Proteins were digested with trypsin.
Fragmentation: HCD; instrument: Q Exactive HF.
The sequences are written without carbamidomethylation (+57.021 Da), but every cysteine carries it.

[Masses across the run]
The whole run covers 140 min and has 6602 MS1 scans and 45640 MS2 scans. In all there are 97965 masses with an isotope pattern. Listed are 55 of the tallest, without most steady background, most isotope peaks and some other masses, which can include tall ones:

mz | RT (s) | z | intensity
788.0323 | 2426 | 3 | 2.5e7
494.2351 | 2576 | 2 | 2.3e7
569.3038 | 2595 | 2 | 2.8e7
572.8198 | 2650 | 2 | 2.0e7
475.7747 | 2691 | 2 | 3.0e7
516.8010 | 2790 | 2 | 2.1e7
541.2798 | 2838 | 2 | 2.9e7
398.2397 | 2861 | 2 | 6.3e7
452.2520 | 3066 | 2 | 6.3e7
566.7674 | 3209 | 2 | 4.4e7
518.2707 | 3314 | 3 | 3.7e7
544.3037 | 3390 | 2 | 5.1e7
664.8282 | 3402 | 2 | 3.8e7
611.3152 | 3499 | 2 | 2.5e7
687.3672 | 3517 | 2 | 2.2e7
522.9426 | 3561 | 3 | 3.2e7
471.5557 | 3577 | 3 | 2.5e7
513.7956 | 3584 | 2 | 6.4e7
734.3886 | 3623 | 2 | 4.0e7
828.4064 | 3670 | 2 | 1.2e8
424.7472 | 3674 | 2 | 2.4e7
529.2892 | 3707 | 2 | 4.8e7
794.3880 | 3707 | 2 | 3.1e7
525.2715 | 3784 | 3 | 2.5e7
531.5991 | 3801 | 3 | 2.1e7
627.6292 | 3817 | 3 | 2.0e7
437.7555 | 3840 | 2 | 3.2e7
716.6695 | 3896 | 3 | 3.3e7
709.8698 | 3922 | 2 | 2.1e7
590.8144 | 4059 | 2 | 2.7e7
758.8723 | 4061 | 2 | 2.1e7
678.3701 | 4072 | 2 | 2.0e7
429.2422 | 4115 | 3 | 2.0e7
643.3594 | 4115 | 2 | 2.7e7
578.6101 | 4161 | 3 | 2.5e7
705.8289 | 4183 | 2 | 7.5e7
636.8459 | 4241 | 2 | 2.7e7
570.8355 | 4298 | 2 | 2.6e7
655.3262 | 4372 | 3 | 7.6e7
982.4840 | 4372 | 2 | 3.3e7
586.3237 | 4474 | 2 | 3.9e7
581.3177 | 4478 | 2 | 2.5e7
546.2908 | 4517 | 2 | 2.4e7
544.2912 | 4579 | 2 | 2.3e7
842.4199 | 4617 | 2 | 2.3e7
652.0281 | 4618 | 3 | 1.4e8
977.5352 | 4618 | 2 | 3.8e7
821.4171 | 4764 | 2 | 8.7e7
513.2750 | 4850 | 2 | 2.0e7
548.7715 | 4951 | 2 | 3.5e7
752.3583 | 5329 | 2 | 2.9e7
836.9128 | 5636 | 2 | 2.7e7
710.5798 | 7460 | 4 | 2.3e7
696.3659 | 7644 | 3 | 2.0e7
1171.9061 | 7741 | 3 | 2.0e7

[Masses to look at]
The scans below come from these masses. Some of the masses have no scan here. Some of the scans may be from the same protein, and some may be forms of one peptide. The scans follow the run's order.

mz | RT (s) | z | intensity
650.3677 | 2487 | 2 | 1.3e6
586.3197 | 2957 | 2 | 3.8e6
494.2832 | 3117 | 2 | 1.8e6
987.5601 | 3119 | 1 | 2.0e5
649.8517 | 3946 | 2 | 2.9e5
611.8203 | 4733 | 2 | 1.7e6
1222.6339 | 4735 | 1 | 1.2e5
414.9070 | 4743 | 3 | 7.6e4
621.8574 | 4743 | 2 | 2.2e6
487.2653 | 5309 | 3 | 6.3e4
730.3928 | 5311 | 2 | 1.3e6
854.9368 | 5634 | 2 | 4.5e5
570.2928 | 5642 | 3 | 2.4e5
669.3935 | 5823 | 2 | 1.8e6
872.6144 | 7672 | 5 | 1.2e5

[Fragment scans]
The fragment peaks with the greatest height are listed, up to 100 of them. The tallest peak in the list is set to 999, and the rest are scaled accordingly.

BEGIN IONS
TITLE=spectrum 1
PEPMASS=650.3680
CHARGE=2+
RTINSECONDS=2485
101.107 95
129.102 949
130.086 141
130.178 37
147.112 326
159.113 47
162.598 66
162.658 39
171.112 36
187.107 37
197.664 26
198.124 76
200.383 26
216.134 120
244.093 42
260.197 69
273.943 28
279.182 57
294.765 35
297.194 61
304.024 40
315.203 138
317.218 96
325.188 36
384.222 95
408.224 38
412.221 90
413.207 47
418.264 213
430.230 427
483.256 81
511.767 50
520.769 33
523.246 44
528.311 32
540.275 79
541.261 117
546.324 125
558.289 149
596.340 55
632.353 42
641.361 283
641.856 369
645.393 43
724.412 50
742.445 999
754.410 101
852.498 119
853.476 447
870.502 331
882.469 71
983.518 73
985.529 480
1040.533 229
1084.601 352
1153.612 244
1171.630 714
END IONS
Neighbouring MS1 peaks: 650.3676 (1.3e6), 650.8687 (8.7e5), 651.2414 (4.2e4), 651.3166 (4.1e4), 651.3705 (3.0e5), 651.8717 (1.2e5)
Putative peptide: KSVDQPVQTGIK
Reliability: moderate, 70%
Alternatives: KSVDQPVQTGLK (very low, 30%)
The I/L forms fit the peaks equally well.
Fragment annotation (best match): 742.445: y7; 129.102: y1-H2O; 1171.630: y11; 985.529: y9; 853.476: y8-NH3; 430.230: b4; 641.856: prec-NH3++; 1084.601: y10; 870.502: y8; 147.112: y1; 641.361: prec-H2O++; 1153.612: b11; 1040.533: b10; 418.264: y4; 558.289: b5; 130.086: y1-NH3; 315.203: b3; 546.324: y5; 216.134: b2; 852.498: y8-H2O; 541.261: b5-NH3; 754.410: b7; 317.218: y3; 101.107: a1; 412.221: b4-H2O; 483.256: b9-H2O++; 540.275: b5-H2O; 198.124: b2-H2O; 983.518: b9; 882.469: b8; 260.197: y2; 297.194: b3-H2O; 596.340: int PVQTGI; 511.767: b10-H2O++; 159.113: int SV-CO; 413.207: b4-NH3; 645.393: y6; 244.093: int DQ; 187.107: int SV; 325.188: int QPV; 171.112: int GI; 520.769: b10++; 528.311: y5-H2O

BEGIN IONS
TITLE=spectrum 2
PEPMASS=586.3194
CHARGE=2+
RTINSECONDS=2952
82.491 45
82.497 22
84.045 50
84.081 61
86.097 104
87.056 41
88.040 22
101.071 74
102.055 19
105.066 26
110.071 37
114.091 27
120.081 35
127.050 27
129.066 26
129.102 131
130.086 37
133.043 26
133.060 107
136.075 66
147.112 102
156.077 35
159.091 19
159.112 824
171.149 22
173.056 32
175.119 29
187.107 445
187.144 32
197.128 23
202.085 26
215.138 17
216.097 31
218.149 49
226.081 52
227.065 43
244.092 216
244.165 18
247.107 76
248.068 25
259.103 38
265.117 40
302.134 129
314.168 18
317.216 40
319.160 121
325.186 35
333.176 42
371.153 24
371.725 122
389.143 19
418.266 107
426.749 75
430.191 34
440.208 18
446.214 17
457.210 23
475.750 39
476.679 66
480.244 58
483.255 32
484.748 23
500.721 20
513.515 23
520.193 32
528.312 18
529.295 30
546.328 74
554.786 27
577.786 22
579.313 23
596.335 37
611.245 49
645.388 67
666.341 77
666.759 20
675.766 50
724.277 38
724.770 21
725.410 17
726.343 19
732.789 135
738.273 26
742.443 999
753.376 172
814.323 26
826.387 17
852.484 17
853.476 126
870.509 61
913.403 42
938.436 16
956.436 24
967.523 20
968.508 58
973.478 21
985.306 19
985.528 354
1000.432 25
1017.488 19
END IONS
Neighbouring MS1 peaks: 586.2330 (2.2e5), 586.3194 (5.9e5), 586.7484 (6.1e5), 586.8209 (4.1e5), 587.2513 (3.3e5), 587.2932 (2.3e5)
Putative peptide: SVDQPVQTGIK
Reliability: moderate, 70%
Alternatives: SVDQPVQTGLK (very low, 30%)
The I/L forms fit the peaks equally well.
Fragment annotation (best match): 742.443: y7; 159.112: a2; 187.107: b2; 985.528: y9; 244.092: int DQ; 129.102: y1-H2O; 302.134: b3; 853.476: y8-NH3; 371.725: y7++; 418.266: y4; 86.097: immonium L/I; 147.112: y1; 426.749: y8-H2O++; 546.328: y5; 101.071: immonium Q; 645.388: y6; 84.081: immonium K-NH3; 870.509: y8; 968.508: y9-NH3; 84.045: immonium Q-NH3; 317.216: y3; 130.086: y1-NH3; 596.335: int PVQTGI; 325.186: int QPV; 430.191: b4; 483.255: int PVQTG; 216.097: int DQ-CO; 529.295: y5-NH3; 197.128: int PV; 88.040: immonium D; 967.523: y9-H2O; 528.312: y5-H2O; 725.410: y7-NH3; 852.484: y8-H2O

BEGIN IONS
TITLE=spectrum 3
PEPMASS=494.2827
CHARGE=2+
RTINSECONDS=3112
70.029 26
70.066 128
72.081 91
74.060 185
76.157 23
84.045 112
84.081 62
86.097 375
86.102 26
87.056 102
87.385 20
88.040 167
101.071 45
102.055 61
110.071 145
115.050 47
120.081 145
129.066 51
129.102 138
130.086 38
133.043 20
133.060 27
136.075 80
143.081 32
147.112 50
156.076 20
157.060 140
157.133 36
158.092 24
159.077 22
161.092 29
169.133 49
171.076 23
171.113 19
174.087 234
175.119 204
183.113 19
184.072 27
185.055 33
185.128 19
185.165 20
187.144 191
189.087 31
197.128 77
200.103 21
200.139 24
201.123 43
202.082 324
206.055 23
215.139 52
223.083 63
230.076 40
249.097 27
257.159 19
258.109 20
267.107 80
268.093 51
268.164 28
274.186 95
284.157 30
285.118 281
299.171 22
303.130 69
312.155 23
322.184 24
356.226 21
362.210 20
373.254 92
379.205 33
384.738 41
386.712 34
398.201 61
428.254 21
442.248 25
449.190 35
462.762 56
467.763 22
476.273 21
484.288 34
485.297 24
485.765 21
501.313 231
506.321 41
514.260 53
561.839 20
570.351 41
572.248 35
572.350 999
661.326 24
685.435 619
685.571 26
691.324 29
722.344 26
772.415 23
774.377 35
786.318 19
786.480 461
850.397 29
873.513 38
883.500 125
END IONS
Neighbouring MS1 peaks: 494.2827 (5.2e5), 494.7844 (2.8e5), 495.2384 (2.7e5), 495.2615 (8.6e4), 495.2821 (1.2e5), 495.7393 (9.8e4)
Putative peptide: NSTIAQVVR
Reliability: very high, 99%
Fragment annotation: 572.350: y5; 685.435: y6; 786.480: y7; 86.097: immonium L/I; 202.082: b2; 285.118: b3-H2O; 174.087: a2; 501.313: y4; 175.119: y1; 187.144: int TI-CO; 74.060: immonium T; 84.045: immonium Q-NH3; 87.056: a1; 274.186: y2; 373.254: y3; 72.081: immonium V; 197.128: int TI-H2O; 303.130: b3; 398.201: b4-H2O; 215.139: int TI; 101.071: immonium Q; 384.738: y7-H2O++; 873.513: y8; 157.133: int IA-CO; 484.288: y4-NH3; 185.055: b2-NH3; 189.087: int ST; 161.092: int ST-CO; 184.072: b2-H2O; 158.092: y1-NH3; 171.076: int ST-H2O; 299.171: int AQV; 200.103: int AQ; 356.226: y3-NH3; 485.765: prec-NH3++; 428.254: y8-H2O++; 185.128: int IA; 257.159: y2-NH3

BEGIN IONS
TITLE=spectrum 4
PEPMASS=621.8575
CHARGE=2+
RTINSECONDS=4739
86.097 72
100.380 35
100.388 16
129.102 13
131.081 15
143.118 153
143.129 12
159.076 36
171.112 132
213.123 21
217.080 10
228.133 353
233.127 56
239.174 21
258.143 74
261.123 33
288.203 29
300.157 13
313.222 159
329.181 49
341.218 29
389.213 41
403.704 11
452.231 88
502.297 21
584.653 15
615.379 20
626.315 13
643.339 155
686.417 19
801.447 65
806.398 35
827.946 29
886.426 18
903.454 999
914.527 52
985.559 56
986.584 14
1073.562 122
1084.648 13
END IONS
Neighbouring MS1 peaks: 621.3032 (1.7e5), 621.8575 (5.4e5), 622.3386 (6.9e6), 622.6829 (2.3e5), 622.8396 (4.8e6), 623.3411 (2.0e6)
Putative peptide: SAVAIDAIINQK
Reliability: very high, 99%
Fragment annotation: 258.143: b3; 86.097: immonium L/I; 801.447: y7; 985.559: y9; 914.527: y8; 329.181: b4; 389.213: y3; 159.076: b2; 502.297: y4; 615.379: y5; 686.417: y6; 131.081: a2; 129.102: y1-H2O

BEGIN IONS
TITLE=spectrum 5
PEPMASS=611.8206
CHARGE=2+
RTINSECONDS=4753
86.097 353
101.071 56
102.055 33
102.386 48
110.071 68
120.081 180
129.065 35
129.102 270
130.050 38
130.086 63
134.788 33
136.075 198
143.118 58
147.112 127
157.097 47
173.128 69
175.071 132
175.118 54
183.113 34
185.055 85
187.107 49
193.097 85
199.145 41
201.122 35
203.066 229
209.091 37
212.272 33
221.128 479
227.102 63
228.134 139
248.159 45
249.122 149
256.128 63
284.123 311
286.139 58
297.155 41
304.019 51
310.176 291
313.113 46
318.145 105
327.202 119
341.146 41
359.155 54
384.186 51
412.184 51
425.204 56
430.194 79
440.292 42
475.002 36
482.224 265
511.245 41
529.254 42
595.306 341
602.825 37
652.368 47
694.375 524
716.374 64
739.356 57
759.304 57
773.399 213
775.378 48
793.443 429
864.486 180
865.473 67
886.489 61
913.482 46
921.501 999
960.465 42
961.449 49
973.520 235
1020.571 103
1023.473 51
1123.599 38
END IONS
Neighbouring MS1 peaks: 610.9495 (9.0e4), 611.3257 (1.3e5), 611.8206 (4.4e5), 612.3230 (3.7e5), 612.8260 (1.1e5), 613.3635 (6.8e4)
Putative peptide: DSVGAVVLGDYK
Reliability: very high, 99%
Fragment annotation: 921.501: y9; 694.375: y6; 793.443: y7; 86.097: immonium L/I; 595.306: y5; 284.123: b3-H2O; 310.176: y2; 129.102: y1-H2O; 482.224: y4; 203.066: b2; 136.075: immonium Y; 864.486: y8; 228.134: int VGA; 175.071: a2; 147.112: y1; 327.202: int VGAV; 1020.571: y10; 185.055: b2-H2O; 430.194: b5; 130.086: y1-NH3; 286.139: int LGD; 425.204: y3; 101.071: int GA-CO; 359.155: b4; 412.184: b5-H2O; 187.107: int SV; 157.097: int VG; 341.146: b4-H2O; 511.245: b6-H2O; 199.145: int VV; 129.065: int GA

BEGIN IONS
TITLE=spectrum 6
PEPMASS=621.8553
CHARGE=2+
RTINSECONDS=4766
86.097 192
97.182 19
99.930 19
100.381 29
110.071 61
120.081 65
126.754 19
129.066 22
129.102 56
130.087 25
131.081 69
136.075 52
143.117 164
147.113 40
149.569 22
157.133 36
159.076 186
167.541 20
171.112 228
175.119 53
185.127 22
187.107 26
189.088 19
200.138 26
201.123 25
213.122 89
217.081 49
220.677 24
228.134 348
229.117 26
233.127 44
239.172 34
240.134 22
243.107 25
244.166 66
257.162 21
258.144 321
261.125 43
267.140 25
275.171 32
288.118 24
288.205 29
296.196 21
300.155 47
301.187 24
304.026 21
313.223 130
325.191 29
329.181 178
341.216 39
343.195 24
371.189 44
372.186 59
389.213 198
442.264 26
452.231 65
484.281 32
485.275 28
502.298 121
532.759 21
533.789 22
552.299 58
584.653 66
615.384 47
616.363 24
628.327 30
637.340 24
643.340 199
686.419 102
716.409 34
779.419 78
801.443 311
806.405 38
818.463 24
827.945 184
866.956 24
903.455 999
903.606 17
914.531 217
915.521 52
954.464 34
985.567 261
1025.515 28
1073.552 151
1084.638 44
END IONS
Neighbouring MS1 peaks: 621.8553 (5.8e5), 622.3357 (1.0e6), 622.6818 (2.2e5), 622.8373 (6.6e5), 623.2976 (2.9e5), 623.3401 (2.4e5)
Same precursor as scan 4 and at about the same time. Recurring here: that scan's b4, y3, y4, y5, y6, y7, y8 and y9.
Putative peptide: SAVAIDAIINQK
Reliability: very high, 99%
Fragment annotation: 258.144: b3; 801.443: y7; 985.567: y9; 914.531: y8; 389.213: y3; 86.097: immonium L/I; 159.076: b2; 329.181: b4; 502.298: y4; 686.419: y6; 131.081: a2; 372.186: y3-NH3; 129.102: y1-H2O; 300.155: int AID; 615.384: y5; 1084.638: y10; 371.189: int AIDA; 147.113: y1; 341.216: int IIN; 484.281: y9-H2O++; 275.171: y2; 628.327: b7; 485.275: y4-NH3; 442.264: b5; 130.087: y1-NH3; 301.187: a4; 240.134: b3-H2O; 257.162: y2-H2O

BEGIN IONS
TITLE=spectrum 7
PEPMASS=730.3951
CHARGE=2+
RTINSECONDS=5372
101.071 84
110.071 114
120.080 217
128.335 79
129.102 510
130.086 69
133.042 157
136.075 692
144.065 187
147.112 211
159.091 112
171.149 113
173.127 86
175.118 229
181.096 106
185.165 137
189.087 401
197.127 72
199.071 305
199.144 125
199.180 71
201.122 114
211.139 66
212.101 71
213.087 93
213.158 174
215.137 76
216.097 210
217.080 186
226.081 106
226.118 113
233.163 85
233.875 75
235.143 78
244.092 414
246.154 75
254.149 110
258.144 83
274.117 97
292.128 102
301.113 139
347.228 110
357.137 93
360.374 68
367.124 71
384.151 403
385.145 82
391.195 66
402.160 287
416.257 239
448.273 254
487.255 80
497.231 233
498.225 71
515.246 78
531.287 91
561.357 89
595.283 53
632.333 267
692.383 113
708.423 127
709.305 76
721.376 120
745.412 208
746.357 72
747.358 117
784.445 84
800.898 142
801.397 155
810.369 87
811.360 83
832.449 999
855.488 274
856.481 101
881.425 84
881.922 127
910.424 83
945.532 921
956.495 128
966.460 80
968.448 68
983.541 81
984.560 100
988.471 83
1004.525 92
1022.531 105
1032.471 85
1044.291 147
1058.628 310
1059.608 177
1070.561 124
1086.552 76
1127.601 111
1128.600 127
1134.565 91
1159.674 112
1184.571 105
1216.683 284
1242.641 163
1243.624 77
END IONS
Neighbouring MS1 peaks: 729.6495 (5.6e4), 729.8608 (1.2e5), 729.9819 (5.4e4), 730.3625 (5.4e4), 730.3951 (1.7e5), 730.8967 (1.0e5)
Putative peptide: NEGTIISLTDGIAR
Reliability: very high, 99%
Fragment annotation: 832.449: y8; 945.532: y9; 244.092: b2; 384.151: b4-H2O; 402.160: b4; 1216.683: y12; 632.333: y6; 416.257: y4; 497.231: b5-H2O; 175.118: y1; 216.097: a2; 745.412: y7; 301.113: b3; 721.376: prec-H2O++; 226.081: b2-H2O; 531.287: y5; 515.246: b5; 246.154: y2

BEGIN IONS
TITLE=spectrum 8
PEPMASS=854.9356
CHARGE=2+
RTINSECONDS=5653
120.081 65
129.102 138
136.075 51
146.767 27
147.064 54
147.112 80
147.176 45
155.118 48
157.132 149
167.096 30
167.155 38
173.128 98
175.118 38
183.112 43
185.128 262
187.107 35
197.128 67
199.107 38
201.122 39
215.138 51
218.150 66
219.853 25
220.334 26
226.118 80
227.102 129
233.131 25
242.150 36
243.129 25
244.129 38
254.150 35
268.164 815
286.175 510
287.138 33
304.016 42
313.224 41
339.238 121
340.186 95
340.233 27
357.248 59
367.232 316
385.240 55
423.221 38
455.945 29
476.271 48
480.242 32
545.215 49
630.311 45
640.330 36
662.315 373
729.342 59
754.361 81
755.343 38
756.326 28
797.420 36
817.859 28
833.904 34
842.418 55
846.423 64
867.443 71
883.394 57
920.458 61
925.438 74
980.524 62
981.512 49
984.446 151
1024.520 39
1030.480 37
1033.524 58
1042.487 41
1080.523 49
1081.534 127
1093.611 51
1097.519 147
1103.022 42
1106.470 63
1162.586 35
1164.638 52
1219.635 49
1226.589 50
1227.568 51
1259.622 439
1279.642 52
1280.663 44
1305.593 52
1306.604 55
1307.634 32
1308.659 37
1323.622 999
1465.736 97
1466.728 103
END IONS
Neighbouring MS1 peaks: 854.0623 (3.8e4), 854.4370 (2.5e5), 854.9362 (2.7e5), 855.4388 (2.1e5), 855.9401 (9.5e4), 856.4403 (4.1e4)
Putative peptide: DKGEDALIIYDDLTK
Reliability: high, 90%
Fragment annotation: 129.102: y1-H2O; 227.102: b2-NH3; 1466.728: y13 iso1; 1465.736: y13; 754.361: y6; 147.112: y1; 226.118: b2-H2O; 867.443: y7; 846.423: prec-NH3++; 980.524: y8; 729.342: b7; 842.418: b8; 1164.638: y10; 1093.611: y9; 136.075: immonium Y; 545.215: b5; 476.271: y4; 244.129: b2; 797.420: y14++
Likely also present: ALTVPELTQQM[+15.9949]FDAK/2 at m/z 854.43, with 185.128: b2; 218.150: y2; 286.175: b3; 480.242: y4; 883.394: y7; 984.446: y8; 1097.519: y9; 1323.622: y11

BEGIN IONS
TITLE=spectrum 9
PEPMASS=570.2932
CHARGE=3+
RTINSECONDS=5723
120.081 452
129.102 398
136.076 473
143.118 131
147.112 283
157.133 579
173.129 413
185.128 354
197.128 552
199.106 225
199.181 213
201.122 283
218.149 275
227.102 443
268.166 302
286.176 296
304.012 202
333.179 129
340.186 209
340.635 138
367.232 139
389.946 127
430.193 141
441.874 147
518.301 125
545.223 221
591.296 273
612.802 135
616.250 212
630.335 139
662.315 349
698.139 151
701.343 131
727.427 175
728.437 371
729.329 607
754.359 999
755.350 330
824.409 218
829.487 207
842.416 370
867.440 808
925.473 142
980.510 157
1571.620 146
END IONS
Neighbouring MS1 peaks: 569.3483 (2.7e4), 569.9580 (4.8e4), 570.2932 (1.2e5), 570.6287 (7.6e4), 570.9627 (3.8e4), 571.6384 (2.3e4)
The same neutral mass as scan 8, in a different charge state. The peaks in common include that scan's b5, b7, b8, y1, y6 and y7.
Putative peptide: DKGEDALIIYDDLTK
Reliability: very high, 99%
Fragment annotation: 754.359: y6; 867.440: y7; 729.329: b7; 136.076: immonium Y; 227.102: b2-NH3; 129.102: y1-H2O; 842.416: b8; 147.112: y1; 591.296: y5; 545.223: b5; 824.409: b8-H2O; 616.250: b6; 430.193: b4; 701.343: a7

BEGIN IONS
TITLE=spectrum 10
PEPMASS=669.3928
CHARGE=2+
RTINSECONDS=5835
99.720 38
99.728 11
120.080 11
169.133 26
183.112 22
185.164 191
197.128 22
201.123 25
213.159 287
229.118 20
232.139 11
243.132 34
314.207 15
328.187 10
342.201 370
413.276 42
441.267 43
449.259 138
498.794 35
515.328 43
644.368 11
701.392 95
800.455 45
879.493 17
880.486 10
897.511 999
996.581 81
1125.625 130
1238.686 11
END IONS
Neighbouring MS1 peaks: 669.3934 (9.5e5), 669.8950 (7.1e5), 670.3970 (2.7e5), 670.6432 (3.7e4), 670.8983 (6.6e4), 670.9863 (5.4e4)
Putative peptide: VLEVPVGEGLLGR
Reliability: very high, 99%
Fragment annotation: 897.511: y9; 342.201: b3; 213.159: b2; 185.164: a2; 449.259: y9++; 1125.625: y11; 701.392: y7; 996.581: y10; 800.455: y8; 441.267: b4; 515.328: y5; 413.276: a4; 498.794: y10++; 243.132: int LE; 169.133: int VP-CO; 201.123: int EV-CO; 197.128: int VP; 229.118: int EV; 879.493: y9-H2O; 314.207: a3; 232.139: y2; 644.368: y6

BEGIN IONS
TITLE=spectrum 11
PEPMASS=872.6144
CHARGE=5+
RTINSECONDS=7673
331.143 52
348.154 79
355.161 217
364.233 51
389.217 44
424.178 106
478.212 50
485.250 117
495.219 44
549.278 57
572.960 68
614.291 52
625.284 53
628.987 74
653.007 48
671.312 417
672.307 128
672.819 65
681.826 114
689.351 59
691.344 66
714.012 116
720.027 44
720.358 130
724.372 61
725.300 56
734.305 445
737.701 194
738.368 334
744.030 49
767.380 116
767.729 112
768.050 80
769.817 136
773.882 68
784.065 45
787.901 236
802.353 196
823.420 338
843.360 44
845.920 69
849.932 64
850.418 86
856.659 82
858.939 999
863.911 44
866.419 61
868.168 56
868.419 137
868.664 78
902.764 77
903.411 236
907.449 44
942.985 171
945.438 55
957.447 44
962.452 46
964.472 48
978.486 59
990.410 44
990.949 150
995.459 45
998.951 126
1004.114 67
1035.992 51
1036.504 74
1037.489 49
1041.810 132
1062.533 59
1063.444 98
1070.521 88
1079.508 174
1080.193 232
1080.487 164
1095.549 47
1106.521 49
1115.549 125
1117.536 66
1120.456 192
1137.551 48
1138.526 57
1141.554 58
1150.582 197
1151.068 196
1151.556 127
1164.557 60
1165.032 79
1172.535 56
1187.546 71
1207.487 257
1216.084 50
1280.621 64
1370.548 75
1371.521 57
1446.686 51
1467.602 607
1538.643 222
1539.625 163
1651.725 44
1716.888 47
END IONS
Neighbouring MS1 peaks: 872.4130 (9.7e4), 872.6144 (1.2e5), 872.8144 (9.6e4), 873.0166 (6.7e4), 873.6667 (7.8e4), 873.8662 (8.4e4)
Putative peptide: KLEEHGAMDHTIIVAAPAADSAAMQFIAPYSGCTMGEYFR via the M+2 peak
Reliability: high, 95%
Fragment annotation: 858.939: b16++; 1467.602: y12; 734.305: y12++; 671.312: y5; 823.420: b15++; 738.368: b13++; 1207.487: y10; 787.901: b14++; 903.411: y7; 1538.643: y13; 355.161: int PAAD; 1150.582: b23++; 802.353: y6; 1120.456: y9; 942.985: b18++; 769.817: y13++; 720.358: b21+++ iso1; 485.250: y3; 767.380: b23+++; 681.826: b12++; 1063.444: y8; 1070.521: b21-H2O++; 850.418: b16-NH3++; 348.154: int PYS; 902.764: b26+++; 1370.548: y11; 628.987: b18+++; 572.960: b16+++; 672.819: b12-H2O++; 849.932: b16-H2O++; 978.486: b19++; 1141.554: b23-H2O++; 549.278: b15+++; 725.300: y12-H2O++; 625.284: b11++; 614.291: y4; 331.143: int AMQ; 478.212: int AMQF; 1216.084: b24++; 1106.521: b22-NH3++; 1716.888: b16; 389.217: int QFI; 1651.725: y14; 720.027: b21+++

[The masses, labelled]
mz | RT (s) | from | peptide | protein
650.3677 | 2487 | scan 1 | KSVDQPVQTGIK (I or L uncertain) | atpA
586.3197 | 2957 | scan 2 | SVDQPVQTGIK (I or L uncertain) | atpA
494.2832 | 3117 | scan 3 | NSTIAQVVR | atpA
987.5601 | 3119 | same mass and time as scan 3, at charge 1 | NSTIAQVVR | atpA
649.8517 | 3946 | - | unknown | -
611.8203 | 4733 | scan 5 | DSVGAVVLGDYK | atpA
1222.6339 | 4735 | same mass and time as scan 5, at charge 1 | DSVGAVVLGDYK | atpA
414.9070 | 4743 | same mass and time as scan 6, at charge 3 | SAVAIDAIINQK | atpA
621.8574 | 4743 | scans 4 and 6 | SAVAIDAIINQK | atpA
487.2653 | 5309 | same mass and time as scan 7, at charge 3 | NEGTIISLTDGIAR | atpA
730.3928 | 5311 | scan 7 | NEGTIISLTDGIAR | atpA
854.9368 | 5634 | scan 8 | DKGEDALIIYDDLTK | atpA
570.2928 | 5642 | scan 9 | DKGEDALIIYDDLTK | atpA
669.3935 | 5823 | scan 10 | VLEVPVGEGLLGR | atpA
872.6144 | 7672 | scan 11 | KLEEHGAMDHTIIVAAPAADSAAMQFIAPYSGCTMGEYFR via the M+2 peak | atpA

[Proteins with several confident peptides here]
- Scans 1, 2, 3, 4, 5, 6, 7, 8, 9, 10 and 11: 9 peptides of ATP synthase subunit alpha (atpA, A0A9E4U4D2, Candidatus Thiodiazotropha). These scans cover residues 27-40, 69-80, 94-106, 140-151, 176-187 and 202-265 of its 513 residues.